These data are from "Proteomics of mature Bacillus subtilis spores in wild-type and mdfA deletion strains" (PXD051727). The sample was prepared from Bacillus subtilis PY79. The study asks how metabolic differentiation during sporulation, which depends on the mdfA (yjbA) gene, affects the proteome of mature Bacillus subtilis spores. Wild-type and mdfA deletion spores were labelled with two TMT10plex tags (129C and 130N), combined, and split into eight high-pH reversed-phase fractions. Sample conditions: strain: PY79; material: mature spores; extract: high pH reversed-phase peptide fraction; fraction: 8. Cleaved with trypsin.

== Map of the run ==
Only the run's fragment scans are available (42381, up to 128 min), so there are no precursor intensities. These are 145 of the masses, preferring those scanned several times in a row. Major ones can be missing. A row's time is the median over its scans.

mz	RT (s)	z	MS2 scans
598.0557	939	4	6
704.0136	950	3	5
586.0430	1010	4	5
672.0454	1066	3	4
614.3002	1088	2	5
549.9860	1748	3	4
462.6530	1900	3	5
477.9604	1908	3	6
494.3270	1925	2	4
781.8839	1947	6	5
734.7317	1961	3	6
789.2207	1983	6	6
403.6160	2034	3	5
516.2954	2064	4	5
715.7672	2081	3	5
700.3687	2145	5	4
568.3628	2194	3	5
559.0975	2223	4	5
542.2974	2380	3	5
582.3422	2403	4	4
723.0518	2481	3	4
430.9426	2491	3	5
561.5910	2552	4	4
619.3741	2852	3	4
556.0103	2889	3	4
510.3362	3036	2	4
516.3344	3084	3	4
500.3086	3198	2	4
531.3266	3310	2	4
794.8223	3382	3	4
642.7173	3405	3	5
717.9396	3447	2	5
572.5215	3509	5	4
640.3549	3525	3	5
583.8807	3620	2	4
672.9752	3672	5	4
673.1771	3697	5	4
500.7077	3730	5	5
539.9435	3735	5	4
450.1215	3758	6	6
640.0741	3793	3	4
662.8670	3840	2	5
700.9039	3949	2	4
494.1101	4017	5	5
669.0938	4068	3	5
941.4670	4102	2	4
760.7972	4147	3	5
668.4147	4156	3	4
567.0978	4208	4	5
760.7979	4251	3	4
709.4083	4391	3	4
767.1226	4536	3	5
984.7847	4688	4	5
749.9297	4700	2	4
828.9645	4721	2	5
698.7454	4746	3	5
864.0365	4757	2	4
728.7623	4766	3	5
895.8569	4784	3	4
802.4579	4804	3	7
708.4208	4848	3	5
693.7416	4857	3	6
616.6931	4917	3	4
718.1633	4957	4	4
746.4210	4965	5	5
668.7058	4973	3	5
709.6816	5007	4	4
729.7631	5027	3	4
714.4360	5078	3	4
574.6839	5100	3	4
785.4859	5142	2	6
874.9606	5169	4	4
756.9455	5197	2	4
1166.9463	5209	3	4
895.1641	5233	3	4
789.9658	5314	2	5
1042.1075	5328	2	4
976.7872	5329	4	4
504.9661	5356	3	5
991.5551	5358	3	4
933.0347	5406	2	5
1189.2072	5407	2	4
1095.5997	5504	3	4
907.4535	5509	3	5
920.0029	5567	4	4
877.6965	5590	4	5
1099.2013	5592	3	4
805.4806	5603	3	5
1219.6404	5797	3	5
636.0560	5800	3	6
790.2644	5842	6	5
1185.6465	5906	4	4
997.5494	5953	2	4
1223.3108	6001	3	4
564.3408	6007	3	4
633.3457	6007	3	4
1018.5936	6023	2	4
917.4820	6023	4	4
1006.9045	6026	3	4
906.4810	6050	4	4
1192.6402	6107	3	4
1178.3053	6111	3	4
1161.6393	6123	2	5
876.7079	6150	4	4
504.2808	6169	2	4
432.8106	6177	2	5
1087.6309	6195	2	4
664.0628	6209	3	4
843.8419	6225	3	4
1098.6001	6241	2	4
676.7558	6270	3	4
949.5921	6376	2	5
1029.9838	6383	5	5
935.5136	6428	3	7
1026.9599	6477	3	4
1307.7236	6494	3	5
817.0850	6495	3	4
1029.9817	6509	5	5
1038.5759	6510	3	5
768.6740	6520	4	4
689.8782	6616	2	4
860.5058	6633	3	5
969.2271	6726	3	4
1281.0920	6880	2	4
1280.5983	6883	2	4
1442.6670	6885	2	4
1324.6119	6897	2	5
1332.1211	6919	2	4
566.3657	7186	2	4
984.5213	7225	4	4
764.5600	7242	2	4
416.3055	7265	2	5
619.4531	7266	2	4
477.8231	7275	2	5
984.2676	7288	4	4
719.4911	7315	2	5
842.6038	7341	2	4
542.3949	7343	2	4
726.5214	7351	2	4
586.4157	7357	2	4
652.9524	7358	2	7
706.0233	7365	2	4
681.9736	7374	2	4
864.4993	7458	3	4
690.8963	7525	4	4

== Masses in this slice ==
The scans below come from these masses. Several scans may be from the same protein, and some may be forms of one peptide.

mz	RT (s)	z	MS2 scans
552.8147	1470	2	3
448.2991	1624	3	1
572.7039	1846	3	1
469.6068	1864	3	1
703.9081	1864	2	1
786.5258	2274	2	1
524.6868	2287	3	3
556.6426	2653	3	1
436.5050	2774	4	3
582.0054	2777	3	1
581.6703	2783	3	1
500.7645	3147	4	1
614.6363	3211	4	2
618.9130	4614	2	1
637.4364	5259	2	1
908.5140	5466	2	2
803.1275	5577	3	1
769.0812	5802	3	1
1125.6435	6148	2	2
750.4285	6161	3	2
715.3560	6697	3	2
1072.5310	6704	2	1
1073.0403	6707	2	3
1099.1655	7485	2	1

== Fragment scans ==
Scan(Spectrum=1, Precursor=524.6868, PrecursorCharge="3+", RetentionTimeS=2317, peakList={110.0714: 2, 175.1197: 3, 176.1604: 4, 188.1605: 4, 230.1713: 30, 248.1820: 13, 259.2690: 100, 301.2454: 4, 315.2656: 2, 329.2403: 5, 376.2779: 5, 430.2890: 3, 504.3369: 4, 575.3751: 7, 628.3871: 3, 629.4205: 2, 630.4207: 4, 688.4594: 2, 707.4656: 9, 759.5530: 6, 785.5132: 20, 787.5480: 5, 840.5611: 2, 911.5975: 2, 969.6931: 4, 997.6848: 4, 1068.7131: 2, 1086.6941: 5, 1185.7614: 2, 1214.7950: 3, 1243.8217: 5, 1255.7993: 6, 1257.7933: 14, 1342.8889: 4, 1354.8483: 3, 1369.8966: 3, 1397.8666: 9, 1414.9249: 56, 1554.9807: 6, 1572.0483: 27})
Putative peptide: [TMT6plex]-VTK[TMT6plex]PLAQK[TMT6plex], probability 0.99
Fragment ions:
230.17: cleaved tag
301.25: a1
329.24: b1
376.28: y1
430.29: b2
504.34: y2
575.38: y3
688.46: y4
759.55: a3
785.51: y5
787.55: b3
969.69: a5
997.68: b5
1243.82: y7
1572.05: precursor

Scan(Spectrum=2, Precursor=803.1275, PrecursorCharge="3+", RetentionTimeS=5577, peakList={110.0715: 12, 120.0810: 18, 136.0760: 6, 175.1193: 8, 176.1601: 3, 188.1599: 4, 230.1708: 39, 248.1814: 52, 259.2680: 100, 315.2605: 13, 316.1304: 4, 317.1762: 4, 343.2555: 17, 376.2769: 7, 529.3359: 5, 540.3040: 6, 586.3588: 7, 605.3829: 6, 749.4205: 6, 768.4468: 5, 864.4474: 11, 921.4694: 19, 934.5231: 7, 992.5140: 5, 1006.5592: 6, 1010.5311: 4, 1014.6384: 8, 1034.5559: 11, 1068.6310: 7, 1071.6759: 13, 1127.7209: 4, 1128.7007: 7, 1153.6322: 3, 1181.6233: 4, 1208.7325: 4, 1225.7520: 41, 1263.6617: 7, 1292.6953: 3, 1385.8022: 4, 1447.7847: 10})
Putative peptide: [TMT6plex]-LWGYN[Deamidated]GLFPGPTIEVK[TMT6plex]R isolated at M+1, probability 0.90
Fragment ions:
120.08: immonium F
136.08: immonium Y
175.12: y1
230.17: cleaved tag
315.26: a1
343.26: b1
529.34: b2
540.30: int PTIEV
586.36: b3
749.42: b4
864.45: b5
921.47: b6
1006.56: a7
1034.56: b7
1071.68: y7
1128.70: y8
1153.63: a8
1181.62: b8
1208.73: y9-NH3
1225.75: y9

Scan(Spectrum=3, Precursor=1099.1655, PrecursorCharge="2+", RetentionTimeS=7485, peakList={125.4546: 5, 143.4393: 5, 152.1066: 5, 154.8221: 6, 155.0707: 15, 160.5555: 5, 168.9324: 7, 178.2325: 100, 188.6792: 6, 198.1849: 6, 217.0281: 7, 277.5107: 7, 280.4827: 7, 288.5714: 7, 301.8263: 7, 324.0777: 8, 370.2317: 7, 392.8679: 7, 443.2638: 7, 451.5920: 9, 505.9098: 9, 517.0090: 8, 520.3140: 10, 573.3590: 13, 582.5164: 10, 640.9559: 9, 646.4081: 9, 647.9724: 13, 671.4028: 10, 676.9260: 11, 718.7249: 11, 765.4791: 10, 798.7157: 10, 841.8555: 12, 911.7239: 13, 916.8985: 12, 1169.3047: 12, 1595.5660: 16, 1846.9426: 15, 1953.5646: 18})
Putative peptide: not identified

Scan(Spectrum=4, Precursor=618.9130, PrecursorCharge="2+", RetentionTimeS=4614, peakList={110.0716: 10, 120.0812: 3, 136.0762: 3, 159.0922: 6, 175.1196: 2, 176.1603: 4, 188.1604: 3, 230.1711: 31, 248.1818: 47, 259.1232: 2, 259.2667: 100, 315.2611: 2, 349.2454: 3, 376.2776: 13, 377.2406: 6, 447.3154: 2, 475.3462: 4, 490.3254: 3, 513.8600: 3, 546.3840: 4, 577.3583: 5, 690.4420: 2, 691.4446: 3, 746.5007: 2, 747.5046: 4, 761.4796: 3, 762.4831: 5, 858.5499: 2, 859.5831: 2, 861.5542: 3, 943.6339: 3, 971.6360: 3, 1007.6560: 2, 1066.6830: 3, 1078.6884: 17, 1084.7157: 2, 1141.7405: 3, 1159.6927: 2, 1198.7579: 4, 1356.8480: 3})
Putative peptide: [TMT6plex]-FLSLAVK[TMT6plex] isolated at M+1, probability 0.99
Fragment ions:
120.08: immonium F
230.17: cleaved tag
349.25: a1
376.28: y1
377.24: b1
475.35: y2
490.33: b2
546.38: y3
577.36: b3
690.44: b4
691.44: b4 iso1
746.50: y5
747.50: y5 iso1
761.48: b5
762.48: b5 iso1
859.58: y6

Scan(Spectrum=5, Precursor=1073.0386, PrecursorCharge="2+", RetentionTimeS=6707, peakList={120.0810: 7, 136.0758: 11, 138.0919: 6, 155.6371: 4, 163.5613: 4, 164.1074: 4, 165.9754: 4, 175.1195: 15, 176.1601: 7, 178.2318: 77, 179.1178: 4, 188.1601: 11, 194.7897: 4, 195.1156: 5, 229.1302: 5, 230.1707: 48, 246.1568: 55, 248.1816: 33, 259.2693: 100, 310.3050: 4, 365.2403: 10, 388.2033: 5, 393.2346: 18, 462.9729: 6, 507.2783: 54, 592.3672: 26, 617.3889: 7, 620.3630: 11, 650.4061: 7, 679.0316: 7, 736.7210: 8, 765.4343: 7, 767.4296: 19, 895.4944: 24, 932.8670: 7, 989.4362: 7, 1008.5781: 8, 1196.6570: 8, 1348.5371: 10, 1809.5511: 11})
Putative peptide: [TMT6plex]-YNIFQLFSTYYGGDAR isolated at M+1, probability 0.99
Fragment ions:
120.08: immonium F
136.08: immonium Y
175.12: y1
229.13: y2-NH3
230.17: cleaved tag
246.16: y2
365.24: a1
393.23: b1
507.28: b2
592.37: a3
620.36: b3
767.43: b4
895.49: b5
989.44: y9
1008.58: b6

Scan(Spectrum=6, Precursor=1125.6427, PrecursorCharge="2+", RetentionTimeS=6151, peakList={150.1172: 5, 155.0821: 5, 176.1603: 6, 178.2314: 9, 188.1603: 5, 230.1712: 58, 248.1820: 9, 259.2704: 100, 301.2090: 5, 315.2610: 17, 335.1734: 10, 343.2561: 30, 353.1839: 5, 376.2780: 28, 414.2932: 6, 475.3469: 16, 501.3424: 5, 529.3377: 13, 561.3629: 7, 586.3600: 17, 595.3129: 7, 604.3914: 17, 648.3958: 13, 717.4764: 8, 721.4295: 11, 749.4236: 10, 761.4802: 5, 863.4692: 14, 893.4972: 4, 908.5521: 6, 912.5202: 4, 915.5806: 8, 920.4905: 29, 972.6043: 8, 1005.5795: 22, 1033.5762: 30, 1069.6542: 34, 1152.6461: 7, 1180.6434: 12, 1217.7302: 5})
Putative peptide: [TMT6plex]-LWGYNGLFPGPTIEVK[TMT6plex] isolated at M+1, probability 0.99
Fragment ions:
155.08: int PG
230.17: cleaved tag
315.26: a1
343.26: b1
353.18: int PGPT
376.28: y1
475.35: y2
501.34: a2
529.34: b2
586.36: b3
595.31: int PGPTIE
604.39: y3
717.48: y4
721.43: a4
749.42: b4
863.47: b5
915.58: y6
920.49: b6
972.60: y7
1005.58: a7
1033.58: b7
1069.65: y8
1152.65: a8
1180.64: b8

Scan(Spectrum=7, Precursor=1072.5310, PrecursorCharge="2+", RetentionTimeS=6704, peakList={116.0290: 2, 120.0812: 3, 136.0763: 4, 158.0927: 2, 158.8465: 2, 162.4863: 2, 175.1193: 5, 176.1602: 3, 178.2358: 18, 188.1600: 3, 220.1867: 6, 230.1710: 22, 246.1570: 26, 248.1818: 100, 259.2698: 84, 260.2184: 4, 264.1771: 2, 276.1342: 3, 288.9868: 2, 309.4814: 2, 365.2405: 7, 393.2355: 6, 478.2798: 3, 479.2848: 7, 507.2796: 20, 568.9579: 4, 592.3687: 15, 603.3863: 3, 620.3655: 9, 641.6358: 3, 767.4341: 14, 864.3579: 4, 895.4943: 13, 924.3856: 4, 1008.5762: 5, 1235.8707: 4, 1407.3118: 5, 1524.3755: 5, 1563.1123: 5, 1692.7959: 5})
Putative peptide: [TMT6plex]-YNIFQLFSTYYGGDAR, probability 0.99
Fragment ions:
120.08: immonium F
136.08: immonium Y
158.09: y1-NH3
175.12: y1
230.17: cleaved tag
246.16: y2
365.24: a1
393.24: b1
479.28: a2
507.28: b2
592.37: a3
620.37: b3
767.43: b4
895.49: b5
1008.58: b6

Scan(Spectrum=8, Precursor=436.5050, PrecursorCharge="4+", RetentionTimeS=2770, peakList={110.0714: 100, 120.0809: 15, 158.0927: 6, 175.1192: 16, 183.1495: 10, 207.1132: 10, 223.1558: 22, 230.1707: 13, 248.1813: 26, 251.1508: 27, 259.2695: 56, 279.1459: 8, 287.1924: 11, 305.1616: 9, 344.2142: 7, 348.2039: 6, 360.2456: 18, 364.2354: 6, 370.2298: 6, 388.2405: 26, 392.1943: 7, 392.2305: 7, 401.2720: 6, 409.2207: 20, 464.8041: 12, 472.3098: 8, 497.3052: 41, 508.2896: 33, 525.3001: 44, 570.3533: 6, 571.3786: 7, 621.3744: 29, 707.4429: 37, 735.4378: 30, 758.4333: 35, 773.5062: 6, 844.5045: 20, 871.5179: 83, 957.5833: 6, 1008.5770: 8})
Putative peptide: [TMT6plex]-GTHPIHLHLVSFR, probability 0.99
Fragment ions:
110.07: immonium H
120.08: immonium F
158.09: y1-NH3
175.12: y1
223.16: int IH-CO
230.17: cleaved tag
251.15: int IH
287.19: b1
305.16: y2-NH3
348.20: int HPI
360.25: a2
364.24: int IHL
370.23: b2-H2O
388.24: b2
392.19: y3-NH3
409.22: y3
497.31: a3
508.29: y4
525.30: b3
621.37: y5
707.44: a5
735.44: b5
758.43: y6
871.52: y7
1008.58: y8

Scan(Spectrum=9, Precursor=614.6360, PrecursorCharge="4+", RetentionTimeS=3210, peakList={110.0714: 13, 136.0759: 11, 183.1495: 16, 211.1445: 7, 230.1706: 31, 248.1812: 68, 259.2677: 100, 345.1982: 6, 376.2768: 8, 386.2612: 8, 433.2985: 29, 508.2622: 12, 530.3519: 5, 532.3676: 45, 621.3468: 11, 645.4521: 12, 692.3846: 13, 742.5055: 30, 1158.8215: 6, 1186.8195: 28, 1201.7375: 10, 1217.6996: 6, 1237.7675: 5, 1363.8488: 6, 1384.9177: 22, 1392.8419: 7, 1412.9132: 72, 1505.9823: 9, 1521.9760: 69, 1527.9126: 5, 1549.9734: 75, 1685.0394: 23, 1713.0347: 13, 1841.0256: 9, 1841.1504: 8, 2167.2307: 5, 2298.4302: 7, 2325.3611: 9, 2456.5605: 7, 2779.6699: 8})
Putative peptide: unassigned

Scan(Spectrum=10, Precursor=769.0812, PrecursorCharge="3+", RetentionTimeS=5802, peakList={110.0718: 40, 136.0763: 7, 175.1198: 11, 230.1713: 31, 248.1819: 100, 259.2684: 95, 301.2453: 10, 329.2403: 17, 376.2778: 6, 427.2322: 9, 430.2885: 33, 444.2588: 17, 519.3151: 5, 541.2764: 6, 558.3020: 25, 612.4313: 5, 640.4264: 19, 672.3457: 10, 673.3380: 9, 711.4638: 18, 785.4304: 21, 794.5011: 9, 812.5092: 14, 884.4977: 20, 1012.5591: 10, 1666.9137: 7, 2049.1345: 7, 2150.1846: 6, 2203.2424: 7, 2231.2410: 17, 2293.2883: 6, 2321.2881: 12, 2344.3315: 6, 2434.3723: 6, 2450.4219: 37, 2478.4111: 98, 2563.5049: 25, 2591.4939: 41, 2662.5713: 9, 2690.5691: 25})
Putative peptide: [TMT6plex]-AAFPSYQTYLLGSVLSGSGR isolated at M+2, probability 0.40; or something unlisted, probability 0.60
Fragment ions:
136.08: immonium Y
175.12: y1
230.17: cleaved tag
519.32: b3
558.30: y6-H2O

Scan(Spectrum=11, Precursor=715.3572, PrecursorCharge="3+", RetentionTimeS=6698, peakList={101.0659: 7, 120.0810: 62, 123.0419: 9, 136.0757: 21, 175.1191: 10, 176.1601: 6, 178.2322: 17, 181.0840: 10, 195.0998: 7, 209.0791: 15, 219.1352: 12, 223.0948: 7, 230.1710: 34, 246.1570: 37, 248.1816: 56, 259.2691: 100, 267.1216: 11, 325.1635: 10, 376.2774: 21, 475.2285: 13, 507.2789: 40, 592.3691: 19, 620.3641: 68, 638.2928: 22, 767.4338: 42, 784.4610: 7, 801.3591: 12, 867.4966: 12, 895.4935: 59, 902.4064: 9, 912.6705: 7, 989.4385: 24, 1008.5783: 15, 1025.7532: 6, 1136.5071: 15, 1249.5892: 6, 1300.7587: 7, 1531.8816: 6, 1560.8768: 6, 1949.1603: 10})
Same neutral mass as scan 7, in a different charge state and at about the same time. Recurring here: scan 7's b2, b3, b4, b5, b6, y1 and y2.
Putative peptide: [TMT6plex]-YNIFQLFSTYYGGDAR, probability 0.99
Fragment ions:
120.08: immonium F
136.08: immonium Y
175.12: y1
230.17: cleaved tag
246.16: y2
475.23: y5
507.28: b2
592.37: a3
620.36: b3
638.29: y6
767.43: b4
801.36: y7
867.50: a5
895.49: b5
902.41: y8
989.44: y9
1008.58: b6
1136.51: y10
1249.59: y11

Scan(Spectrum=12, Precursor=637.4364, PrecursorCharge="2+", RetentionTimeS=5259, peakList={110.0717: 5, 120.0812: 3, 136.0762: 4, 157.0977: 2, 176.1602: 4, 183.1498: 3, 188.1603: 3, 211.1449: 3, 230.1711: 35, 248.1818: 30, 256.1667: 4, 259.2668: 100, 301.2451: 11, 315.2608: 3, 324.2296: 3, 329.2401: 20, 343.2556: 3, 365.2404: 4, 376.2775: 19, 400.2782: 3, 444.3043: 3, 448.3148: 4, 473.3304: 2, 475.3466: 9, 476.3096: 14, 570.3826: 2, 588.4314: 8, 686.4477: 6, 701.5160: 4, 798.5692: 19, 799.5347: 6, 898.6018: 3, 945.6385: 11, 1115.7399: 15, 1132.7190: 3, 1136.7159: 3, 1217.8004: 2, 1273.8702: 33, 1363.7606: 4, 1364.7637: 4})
Putative peptide: [TMT6plex]-VFPLLVK[TMT6plex], probability 0.99
Fragment ions:
120.08: immonium F
230.17: cleaved tag
301.25: a1
324.23: int PLL
329.24: b1
376.28: y1
448.31: a2
475.35: y2
476.31: b2
588.43: y3
686.45: b4
701.52: y4
798.57: y5
799.53: b5
898.60: b6
945.64: y6
1273.87: precursor

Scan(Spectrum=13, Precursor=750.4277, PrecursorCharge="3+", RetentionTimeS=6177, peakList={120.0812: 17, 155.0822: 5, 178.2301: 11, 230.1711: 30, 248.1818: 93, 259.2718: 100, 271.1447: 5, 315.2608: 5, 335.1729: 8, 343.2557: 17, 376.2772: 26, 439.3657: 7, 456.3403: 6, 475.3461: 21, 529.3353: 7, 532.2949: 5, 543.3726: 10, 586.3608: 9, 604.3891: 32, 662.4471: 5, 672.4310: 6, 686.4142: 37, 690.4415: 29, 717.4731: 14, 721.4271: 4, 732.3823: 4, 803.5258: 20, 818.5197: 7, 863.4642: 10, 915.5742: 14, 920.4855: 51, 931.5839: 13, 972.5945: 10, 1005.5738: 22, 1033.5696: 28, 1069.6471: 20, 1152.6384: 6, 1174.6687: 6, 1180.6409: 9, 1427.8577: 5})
Putative peptide: [TMT6plex]-LWGYNGLFPGPTIEVK[TMT6plex], probability 0.99
Fragment ions:
120.08: immonium F
155.08: int PG
230.17: cleaved tag
315.26: a1
343.26: b1
376.28: y1
475.35: y2
529.34: b2
586.36: b3
604.39: y3
717.47: y4
818.52: y5
863.46: b5
915.57: y6
920.49: b6
972.59: y7
1005.57: a7
1033.57: b7
1069.65: y8
1152.64: a8
1180.64: b8

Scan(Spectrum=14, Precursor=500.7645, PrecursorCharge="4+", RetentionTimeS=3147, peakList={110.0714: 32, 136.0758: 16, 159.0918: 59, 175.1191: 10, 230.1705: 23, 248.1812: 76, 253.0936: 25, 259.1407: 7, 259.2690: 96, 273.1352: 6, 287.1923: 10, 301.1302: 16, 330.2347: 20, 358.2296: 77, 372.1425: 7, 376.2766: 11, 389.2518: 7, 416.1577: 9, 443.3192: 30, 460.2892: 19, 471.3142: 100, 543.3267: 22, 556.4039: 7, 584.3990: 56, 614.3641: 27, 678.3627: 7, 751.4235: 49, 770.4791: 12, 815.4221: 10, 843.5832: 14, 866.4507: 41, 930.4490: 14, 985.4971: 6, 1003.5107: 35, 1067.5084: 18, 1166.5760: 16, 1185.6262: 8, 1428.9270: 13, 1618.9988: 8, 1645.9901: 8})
Putative peptide: [TMT6plex]-GAILWYHDHAM[Oxidation]ALTR, probability 0.99
Fragment ions:
110.07: immonium H
136.08: immonium Y
159.09: immonium W
175.12: y1
230.17: cleaved tag
253.09: int HD
259.14: y2-NH3
273.14: int YH-CO
287.19: b1
301.13: int YH
330.23: a2
358.23: b2
389.25: y3
416.16: int YHD
443.32: a3
460.29: y4
471.31: b3
543.33: y5-CH4SO
556.40: a4
584.40: b4
614.36: y6-CH4SO
678.36: y6
751.42: y7-CH4SO
770.48: b5
815.42: y7
866.45: y8-CH4SO
930.45: y8
1003.51: y9-CH4SO
1067.51: y9
1166.58: y10-CH4SO
1185.63: b8

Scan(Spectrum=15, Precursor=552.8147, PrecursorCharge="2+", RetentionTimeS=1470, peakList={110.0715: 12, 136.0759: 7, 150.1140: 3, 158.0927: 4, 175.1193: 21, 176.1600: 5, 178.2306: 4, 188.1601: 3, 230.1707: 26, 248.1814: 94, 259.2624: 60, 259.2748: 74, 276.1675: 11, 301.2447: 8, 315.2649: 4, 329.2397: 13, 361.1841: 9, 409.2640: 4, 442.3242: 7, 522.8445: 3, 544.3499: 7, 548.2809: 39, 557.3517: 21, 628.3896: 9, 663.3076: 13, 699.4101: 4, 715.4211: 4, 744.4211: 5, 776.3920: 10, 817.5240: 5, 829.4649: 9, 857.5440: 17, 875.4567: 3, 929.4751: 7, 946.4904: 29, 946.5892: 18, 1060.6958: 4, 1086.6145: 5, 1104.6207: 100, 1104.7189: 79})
Putative peptide: [TMT6plex]-VIN[Deamidated]ASNTR, probability 0.99
Fragment ions:
158.09: y1-NH3
175.12: y1
230.17: cleaved tag
276.17: y2
301.24: a1
329.24: b1
442.32: b2
548.28: y5
557.35: b3
628.39: b4
663.31: y6
715.42: b5
776.39: y7
829.46: b6
1104.62: precursor

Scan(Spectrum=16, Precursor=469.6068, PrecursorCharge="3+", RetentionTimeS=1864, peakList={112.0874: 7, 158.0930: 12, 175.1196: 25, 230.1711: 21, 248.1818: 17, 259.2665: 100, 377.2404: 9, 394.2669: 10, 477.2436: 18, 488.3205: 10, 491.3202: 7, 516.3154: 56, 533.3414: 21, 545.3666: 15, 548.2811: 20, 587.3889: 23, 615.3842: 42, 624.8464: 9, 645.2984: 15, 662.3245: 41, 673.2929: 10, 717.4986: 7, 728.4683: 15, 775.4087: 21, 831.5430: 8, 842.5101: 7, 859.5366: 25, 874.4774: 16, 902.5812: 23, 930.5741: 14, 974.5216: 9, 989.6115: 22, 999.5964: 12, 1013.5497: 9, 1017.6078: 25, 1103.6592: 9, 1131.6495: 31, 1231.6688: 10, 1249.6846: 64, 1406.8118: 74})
Relative to scan 15, the neutral mass is about 302.18 Da heavier. The peaks in common include scan 15's y1 and y5. Moved by the same mass: that scan's b3 to 859.54 (b5 here), b4 to 930.57 (b6 here), b5 to 1017.61 (b7 here), b6 to 1131.65 (b8 here).
Putative peptide: [TMT6plex]-FRVINASNTR, probability 0.99
Fragment ions:
112.09: immonium R-NH3
158.09: y1-NH3
175.12: y1
230.17: cleaved tag
377.24: b1
477.24: y4
516.32: b2-NH3
533.34: b2
548.28: y5
615.38: b3-NH3
645.30: y6-NH3
662.32: y6
728.47: b4-NH3
775.41: y7
831.54: a5
842.51: b5-NH3
859.54: b5
874.48: y8
902.58: a6
930.57: b6
989.61: a7
999.60: b7-H2O
1013.55: y9-NH3
1017.61: b7
1103.66: a8
1131.65: b8
1406.81: precursor

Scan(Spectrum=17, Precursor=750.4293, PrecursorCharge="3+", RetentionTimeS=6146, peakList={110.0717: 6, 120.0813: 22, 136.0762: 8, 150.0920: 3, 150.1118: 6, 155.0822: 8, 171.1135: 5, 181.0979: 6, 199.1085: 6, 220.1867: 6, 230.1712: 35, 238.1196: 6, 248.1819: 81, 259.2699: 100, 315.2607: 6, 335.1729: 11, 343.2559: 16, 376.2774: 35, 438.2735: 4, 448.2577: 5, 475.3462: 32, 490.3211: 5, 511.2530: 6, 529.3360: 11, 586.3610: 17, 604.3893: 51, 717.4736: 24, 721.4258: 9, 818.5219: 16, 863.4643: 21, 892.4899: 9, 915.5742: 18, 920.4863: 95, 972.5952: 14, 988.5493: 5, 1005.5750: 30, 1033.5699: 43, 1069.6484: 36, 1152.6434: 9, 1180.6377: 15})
Same precursor as scan 13. Recurring here: scan 13's y1, y2, y3, y4, y5, y6, y7 and y8.
Putative peptide: [TMT6plex]-LWGYNGLFPGPTIEVK[TMT6plex], probability 0.99
Fragment ions:
120.08: immonium F
136.08: immonium Y
155.08: int PG
171.11: int GL
181.10: int PT-H2O
199.11: int PT
230.17: cleaved tag
315.26: a1
343.26: b1
376.28: y1
475.35: y2
529.34: b2
586.36: b3
604.39: y3
717.47: y4
818.52: y5
863.46: b5
892.49: a6
915.57: y6
920.49: b6
972.60: y7
1005.58: a7
1033.57: b7
1069.65: y8
1152.64: a8
1180.64: b8

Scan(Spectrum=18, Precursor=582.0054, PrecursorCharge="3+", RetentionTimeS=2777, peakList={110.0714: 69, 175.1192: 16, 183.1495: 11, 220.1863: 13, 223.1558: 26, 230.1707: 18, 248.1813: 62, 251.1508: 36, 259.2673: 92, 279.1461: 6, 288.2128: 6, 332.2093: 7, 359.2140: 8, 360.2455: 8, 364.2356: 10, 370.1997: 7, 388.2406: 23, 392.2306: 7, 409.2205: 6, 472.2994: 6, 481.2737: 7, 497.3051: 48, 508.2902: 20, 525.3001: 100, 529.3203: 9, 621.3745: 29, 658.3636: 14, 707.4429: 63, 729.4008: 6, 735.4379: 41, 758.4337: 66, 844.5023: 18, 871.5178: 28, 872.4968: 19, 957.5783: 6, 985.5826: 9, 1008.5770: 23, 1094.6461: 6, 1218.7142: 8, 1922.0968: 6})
Putative peptide: [TMT6plex]-GTHPIHLHLVSFR isolated at M+1, probability 0.99
Fragment ions:
110.07: immonium H
175.12: y1
223.16: int IH-CO
230.17: cleaved tag
251.15: int IH
359.21: b5-H2O^2+
360.25: a2
364.24: int IHL
388.24: b2
409.22: y3
497.31: a3
508.29: y4
525.30: b3
621.37: y5
707.44: a5
735.44: b5
758.43: y6
844.50: a6
871.52: y7
872.50: b6
985.58: b7
1008.58: y8
1218.71: y10

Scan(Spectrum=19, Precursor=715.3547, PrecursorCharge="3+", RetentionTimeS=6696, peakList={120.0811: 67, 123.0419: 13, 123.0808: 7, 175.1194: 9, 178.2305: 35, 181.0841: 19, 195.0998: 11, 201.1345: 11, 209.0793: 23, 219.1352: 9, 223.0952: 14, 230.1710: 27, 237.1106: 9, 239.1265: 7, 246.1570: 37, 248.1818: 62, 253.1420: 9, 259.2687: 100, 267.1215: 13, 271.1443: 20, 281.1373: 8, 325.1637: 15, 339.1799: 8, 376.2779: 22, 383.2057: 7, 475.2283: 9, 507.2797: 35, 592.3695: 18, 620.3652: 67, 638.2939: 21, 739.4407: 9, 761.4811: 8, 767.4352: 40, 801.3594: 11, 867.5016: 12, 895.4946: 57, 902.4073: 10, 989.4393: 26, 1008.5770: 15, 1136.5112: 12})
Same neutral mass as scan 7, at another charge and at about the same time. The peaks in common include scan 7's b2, b3, b4, b5, b6, y1 and y2.
Putative peptide: [TMT6plex]-YNIFQLFSTYYGGDAR, probability 0.90
Fragment ions:
120.08: immonium F
175.12: y1
230.17: cleaved tag
246.16: y2
475.23: y5
507.28: b2
592.37: a3
620.37: b3
638.29: y6
739.44: a4
767.44: b4
801.36: y7
867.50: a5
895.49: b5
902.41: y8
989.44: y9
1008.58: b6
1136.51: y10

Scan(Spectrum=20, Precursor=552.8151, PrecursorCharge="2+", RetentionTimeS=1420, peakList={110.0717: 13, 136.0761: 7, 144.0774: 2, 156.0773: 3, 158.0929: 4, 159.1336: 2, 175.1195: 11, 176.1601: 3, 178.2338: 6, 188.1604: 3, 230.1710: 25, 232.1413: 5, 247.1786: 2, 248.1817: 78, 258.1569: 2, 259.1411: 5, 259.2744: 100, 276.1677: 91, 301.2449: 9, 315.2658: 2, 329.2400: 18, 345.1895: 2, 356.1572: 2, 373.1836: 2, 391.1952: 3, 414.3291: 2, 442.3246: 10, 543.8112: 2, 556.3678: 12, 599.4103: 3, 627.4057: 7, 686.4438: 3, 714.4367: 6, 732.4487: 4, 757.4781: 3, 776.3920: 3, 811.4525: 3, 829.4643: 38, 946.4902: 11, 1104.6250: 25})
The same precursor as scan 15. A modification may sit on another residue here, which would move the fragments between the two sites. Shared peaks include scan 15's b1, b2, b6, y1, y2 and y7.
Putative peptide: [TMT6plex]-VINASN[Deamidated]TR, probability 0.99
Fragment ions:
158.09: y1-NH3
175.12: y1
230.17: cleaved tag
258.16: y2-H2O
259.14: y2-NH3
276.17: y2
301.24: a1
329.24: b1
373.18: y3-H2O
391.20: y3
414.33: a2
442.32: b2
543.81: precursor-H2O^2+
556.37: b3
599.41: a4
627.41: b4
686.44: a5
714.44: b5
776.39: y7
811.45: b6-H2O
829.46: b6
1104.63: precursor

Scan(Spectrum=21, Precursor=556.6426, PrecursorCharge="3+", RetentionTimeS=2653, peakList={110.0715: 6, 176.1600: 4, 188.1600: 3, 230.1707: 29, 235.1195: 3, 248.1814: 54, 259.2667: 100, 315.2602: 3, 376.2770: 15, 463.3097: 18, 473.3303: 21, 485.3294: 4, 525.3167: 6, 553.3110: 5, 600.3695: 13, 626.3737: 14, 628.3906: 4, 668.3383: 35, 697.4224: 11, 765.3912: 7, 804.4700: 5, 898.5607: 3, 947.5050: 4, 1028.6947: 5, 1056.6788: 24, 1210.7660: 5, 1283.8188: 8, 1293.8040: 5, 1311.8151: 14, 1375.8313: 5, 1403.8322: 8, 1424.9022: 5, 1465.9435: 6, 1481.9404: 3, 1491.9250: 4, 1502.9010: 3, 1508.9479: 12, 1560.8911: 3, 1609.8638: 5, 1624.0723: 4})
Putative peptide: [TMT6plex]-WHDPVTETPK[TMT6plex], probability 0.99
Fragment ions:
110.07: immonium H
230.17: cleaved tag
376.28: y1
473.33: y2
525.32: a2
553.31: b2
668.34: b3
765.39: b4
804.47: y5
947.51: b6-H2O

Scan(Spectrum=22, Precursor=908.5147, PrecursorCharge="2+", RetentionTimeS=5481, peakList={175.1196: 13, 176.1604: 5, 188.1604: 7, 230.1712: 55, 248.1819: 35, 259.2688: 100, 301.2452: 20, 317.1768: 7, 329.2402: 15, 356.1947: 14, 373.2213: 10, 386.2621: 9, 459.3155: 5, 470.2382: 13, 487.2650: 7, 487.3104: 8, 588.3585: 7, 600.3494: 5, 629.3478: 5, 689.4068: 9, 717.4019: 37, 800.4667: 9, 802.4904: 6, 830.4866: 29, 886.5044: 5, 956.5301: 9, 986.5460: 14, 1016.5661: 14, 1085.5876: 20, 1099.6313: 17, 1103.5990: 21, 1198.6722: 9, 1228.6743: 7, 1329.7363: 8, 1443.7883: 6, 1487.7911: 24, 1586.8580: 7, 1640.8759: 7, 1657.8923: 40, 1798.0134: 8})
Putative peptide: [TMT6plex]-VGTTEIWSIINPTR, probability 0.99
Fragment ions:
175.12: y1
230.17: cleaved tag
301.25: a1
329.24: b1
356.19: y3-NH3
373.22: y3
386.26: b2
459.32: a3
470.24: y4-NH3
487.27: y4
487.31: b3
588.36: b4
600.35: y5
689.41: a5
717.40: b5
800.47: y7
802.49: a6
830.49: b6
986.55: y8
1016.57: b7
1085.59: b8-H2O
1099.63: y9
1103.60: b8
1198.67: b9-H2O
1228.67: y10
1487.79: y13

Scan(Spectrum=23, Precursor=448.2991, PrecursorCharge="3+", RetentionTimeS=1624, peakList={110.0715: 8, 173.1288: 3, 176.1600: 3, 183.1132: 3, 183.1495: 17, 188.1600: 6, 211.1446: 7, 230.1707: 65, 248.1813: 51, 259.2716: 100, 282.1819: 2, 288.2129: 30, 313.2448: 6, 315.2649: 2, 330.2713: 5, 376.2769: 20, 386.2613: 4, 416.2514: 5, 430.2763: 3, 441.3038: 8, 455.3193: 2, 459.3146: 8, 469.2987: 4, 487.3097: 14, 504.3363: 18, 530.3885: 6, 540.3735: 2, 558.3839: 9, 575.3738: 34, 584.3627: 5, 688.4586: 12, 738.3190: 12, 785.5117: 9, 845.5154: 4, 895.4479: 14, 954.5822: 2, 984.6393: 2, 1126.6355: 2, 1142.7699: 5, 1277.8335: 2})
Relative to scan 1, the neutral mass is about 229.16 Da lighter. Recurring here: scan 1's y1, y2, y3, y4 and y5. Shifted by that mass: that scan's b3 to 558.38.
Putative peptide: VTK[TMT6plex]PLAQK[TMT6plex], probability 0.99
Fragment ions:
173.13: a2
183.11: b2-H2O
230.17: cleaved tag
282.18: int PLA
376.28: y1
487.31: y2-NH3
504.34: y2
530.39: a3
540.37: b3-H2O
558.38: b3
575.37: y3
688.46: y4
785.51: y5
1142.77: y6

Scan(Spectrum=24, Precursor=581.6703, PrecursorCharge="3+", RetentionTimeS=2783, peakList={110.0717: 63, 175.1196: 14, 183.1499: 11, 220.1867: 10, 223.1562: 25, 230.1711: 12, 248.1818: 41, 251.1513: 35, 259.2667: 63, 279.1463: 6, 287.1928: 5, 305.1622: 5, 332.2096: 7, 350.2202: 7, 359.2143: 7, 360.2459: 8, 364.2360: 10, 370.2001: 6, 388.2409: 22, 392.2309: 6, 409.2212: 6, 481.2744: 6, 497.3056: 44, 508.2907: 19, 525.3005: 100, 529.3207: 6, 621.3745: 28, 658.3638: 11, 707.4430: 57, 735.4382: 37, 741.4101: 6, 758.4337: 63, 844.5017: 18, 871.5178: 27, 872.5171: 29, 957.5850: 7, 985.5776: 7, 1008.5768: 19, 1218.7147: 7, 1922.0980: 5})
Same neutral mass as scan 8, at another charge and at about the same time. Shared peaks include scan 8's b5, y1, y3, y4, y5, y6, y7 and y8.
Putative peptide: [TMT6plex]-GTHPIHLHLVSFR, probability 0.99
Fragment ions:
110.07: immonium H
175.12: y1
223.16: int IH-CO
230.17: cleaved tag
251.15: int IH
287.19: b1
305.16: y2-NH3
350.22: int HLV
359.21: b5-H2O^2+
360.25: a2
364.24: int IHL
388.24: b2
409.22: y3
497.31: a3
508.29: y4
525.30: b3
621.37: y5
707.44: a5
735.44: b5
741.41: y6-NH3
758.43: y6
871.52: y7
872.52: y7 iso1
957.59: a7
985.58: b7
1008.58: y8
1218.71: y10

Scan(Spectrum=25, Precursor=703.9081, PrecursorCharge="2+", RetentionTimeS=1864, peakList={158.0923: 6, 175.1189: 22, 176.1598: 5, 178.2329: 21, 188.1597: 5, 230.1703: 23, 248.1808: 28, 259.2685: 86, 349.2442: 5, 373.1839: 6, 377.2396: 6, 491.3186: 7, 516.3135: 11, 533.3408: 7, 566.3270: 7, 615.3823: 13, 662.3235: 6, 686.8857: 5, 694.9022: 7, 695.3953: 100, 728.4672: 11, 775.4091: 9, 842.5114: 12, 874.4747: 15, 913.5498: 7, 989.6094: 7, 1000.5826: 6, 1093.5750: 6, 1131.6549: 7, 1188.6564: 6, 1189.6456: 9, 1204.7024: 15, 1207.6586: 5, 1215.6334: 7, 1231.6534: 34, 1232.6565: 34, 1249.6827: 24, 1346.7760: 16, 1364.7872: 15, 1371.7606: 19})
Same neutral mass as scan 16, at another charge and at about the same time. Recurring here: that scan's b1, b2, b8, y1, y6, y7 and y8.
Putative peptide: [TMT6plex]-FRVINASNTR, probability 0.99
Fragment ions:
158.09: y1-NH3
175.12: y1
230.17: cleaved tag
349.24: a1
373.18: y3-NH3
377.24: b1
516.31: b2-NH3
533.34: b2
566.33: b8^2+
615.38: b3-NH3
662.32: y6
694.90: precursor-H2O^2+
695.40: precursor-NH3^2+
728.47: b4-NH3
775.41: y7
842.51: b5-NH3
874.47: y8
913.55: b6-NH3
1000.58: b7-NH3
1131.65: b8

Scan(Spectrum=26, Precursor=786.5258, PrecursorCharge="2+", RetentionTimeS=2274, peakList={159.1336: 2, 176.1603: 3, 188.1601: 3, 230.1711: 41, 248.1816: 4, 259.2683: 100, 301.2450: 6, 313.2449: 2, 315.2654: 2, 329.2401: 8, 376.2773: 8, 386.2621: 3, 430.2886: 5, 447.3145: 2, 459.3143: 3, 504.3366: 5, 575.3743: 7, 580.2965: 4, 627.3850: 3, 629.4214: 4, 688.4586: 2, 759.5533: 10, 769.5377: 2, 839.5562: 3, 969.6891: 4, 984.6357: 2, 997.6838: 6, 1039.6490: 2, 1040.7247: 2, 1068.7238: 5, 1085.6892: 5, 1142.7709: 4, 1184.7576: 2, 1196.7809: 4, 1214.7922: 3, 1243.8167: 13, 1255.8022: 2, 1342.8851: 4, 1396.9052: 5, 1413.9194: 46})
The same neutral mass as scan 1, in a different charge state. Shared peaks include that scan's b1, b2, b5, y1, y2, y3, y4 and y7.
Putative peptide: [TMT6plex]-VTK[TMT6plex]PLAQK[TMT6plex], probability 0.99
Fragment ions:
230.17: cleaved tag
301.25: a1
329.24: b1
376.28: y1
430.29: b2
504.34: y2
575.37: y3
688.46: y4
759.55: a3
769.54: b3-H2O
969.69: a5
997.68: b5
1040.72: a6
1068.72: b6
1142.77: y6
1196.78: b7
1243.82: y7

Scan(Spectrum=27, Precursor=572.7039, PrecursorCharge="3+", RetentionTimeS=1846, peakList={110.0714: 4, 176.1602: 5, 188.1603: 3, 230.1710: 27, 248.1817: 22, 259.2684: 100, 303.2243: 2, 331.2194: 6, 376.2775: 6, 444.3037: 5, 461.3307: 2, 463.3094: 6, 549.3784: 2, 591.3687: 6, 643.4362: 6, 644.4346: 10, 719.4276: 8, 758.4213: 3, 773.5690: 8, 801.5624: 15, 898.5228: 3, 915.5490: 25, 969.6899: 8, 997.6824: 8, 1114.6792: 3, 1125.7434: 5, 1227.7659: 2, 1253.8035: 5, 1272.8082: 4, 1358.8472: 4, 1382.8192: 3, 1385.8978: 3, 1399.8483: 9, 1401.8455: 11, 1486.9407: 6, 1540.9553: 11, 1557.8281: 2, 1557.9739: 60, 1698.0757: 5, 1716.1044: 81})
Putative peptide: [TMT6plex]-TLK[TMT6plex]PVQQSK[TMT6plex], probability 0.99
Fragment ions:
230.17: cleaved tag
303.22: a1
331.22: b1
376.28: y1
444.30: b2
463.31: y2
591.37: y3
719.43: y4
773.57: a3
801.56: b3
898.52: y6-NH3
915.55: y6
969.69: a5
997.68: b5
1125.74: b6
1253.80: b7
1272.81: y7
1385.90: y8
1716.10: precursor

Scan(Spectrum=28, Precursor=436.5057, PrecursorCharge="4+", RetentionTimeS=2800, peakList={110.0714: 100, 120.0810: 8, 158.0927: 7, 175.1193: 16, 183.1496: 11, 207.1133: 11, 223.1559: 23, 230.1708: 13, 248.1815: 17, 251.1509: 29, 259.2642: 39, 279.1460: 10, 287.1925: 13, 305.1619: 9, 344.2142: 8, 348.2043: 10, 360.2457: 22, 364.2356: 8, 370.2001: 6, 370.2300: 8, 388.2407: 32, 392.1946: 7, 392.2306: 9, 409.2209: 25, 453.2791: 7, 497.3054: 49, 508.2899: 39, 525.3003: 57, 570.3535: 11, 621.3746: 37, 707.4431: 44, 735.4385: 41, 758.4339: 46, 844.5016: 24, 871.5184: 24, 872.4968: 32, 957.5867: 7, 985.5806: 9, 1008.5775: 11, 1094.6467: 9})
Same precursor as scan 8. Shared peaks include scan 8's b5, y1, y3, y4, y5, y6, y7 and y8.
Putative peptide: [TMT6plex]-GTHPIHLHLVSFR, probability 0.99
Fragment ions:
110.07: immonium H
120.08: immonium F
158.09: y1-NH3
175.12: y1
223.16: int IH-CO
230.17: cleaved tag
251.15: int IH
287.19: b1
305.16: y2-NH3
348.20: int HPI
360.25: a2
364.24: int IHL
370.23: b2-H2O
388.24: b2
392.19: y3-NH3
409.22: y3
497.31: a3
508.29: y4
525.30: b3
621.37: y5
707.44: a5
735.44: b5
758.43: y6
844.50: a6
871.52: y7
872.50: b6
957.59: a7
985.58: b7
1008.58: y8

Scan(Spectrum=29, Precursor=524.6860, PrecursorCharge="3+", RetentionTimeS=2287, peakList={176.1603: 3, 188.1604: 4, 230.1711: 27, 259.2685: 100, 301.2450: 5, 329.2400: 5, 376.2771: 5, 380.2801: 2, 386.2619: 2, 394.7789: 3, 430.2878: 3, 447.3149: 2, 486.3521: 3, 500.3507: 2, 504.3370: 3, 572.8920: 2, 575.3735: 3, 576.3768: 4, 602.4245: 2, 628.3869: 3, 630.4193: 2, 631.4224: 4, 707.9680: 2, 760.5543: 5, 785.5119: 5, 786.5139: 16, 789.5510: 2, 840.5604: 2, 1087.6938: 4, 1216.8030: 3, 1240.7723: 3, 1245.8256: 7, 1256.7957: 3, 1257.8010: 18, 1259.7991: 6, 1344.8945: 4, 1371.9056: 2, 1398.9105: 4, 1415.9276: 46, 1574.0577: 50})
The same neutral mass as scan 26, in a different charge state and at about the same time. Recurring here: that scan's b1, b2, y1, y2 and y3.
Putative peptide: [TMT6plex]-VTK[TMT6plex]PLAQK[TMT6plex], probability 0.90
Fragment ions:
230.17: cleaved tag
301.25: a1
329.24: b1
376.28: y1
430.29: b2
504.34: y2
575.37: y3
785.51: y5

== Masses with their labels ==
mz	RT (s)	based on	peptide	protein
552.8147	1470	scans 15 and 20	[TMT6plex]-VINASN[Deamidated]TR	cotA
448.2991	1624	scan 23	VTK[TMT6plex]PLAQK[TMT6plex]	cotA
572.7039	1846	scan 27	[TMT6plex]-TLK[TMT6plex]PVQQSK[TMT6plex]	cotA
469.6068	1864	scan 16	[TMT6plex]-FRVINASNTR	cotA
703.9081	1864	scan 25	[TMT6plex]-FRVINASNTR	cotA
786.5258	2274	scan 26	[TMT6plex]-VTK[TMT6plex]PLAQK[TMT6plex]	cotA
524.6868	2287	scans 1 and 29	[TMT6plex]-VTK[TMT6plex]PLAQK[TMT6plex]	cotA
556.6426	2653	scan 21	[TMT6plex]-WHDPVTETPK[TMT6plex]	cotA
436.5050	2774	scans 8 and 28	[TMT6plex]-GTHPIHLHLVSFR	cotA
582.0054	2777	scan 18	[TMT6plex]-GTHPIHLHLVSFR isolated at M+1	cotA
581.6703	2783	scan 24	[TMT6plex]-GTHPIHLHLVSFR	cotA
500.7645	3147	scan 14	[TMT6plex]-GAILWYHDHAM[Oxidation]ALTR	cotA
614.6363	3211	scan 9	unknown	-
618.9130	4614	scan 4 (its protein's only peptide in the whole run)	[TMT6plex]-FLSLAVK[TMT6plex] isolated at M+1	mdxK (rests on one peptide)
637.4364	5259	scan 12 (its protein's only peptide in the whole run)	[TMT6plex]-VFPLLVK[TMT6plex]	gmuF (rests on one peptide)
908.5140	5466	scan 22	[TMT6plex]-VGTTEIWSIINPTR	cotA
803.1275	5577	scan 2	[TMT6plex]-LWGYN[Deamidated]GLFPGPTIEVK[TMT6plex]R isolated at M+1	cotA
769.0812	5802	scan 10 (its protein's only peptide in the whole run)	[TMT6plex]-AAFPSYQTYLLGSVLSGSGR isolated at M+2 (only a guess)	gmuF, if the peptide is right (rests on one peptide)
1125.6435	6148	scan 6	[TMT6plex]-LWGYNGLFPGPTIEVK[TMT6plex] isolated at M+1	cotA
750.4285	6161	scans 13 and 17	[TMT6plex]-LWGYNGLFPGPTIEVK[TMT6plex]	cotA
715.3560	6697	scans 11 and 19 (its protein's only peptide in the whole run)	[TMT6plex]-YNIFQLFSTYYGGDAR	mdxK (rests on one peptide)
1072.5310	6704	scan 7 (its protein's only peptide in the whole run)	[TMT6plex]-YNIFQLFSTYYGGDAR	mdxK (rests on one peptide)
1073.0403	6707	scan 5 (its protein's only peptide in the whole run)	[TMT6plex]-YNIFQLFSTYYGGDAR isolated at M+1	mdxK (rests on one peptide)
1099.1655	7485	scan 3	unknown	-

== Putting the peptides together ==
- Scans 1, 2, 6, 8, 13, 14, 15, 16, 17, 18, 20, 21, 22, 23, 24, 25, 26, 27, 28 and 29: 10 peptides of Laccase (cotA, P07788). These scans cover residues 15-23, 48-64, 147-161, 252-261, 339-346 and 393-429 of its 513 residues.
- Scans 4, 5, 7, 11 and 19: 2 peptides of Maltose phosphorylase (mdxK, O06993). These scans cover residues 142-148 and 320-335 of its 757 residues.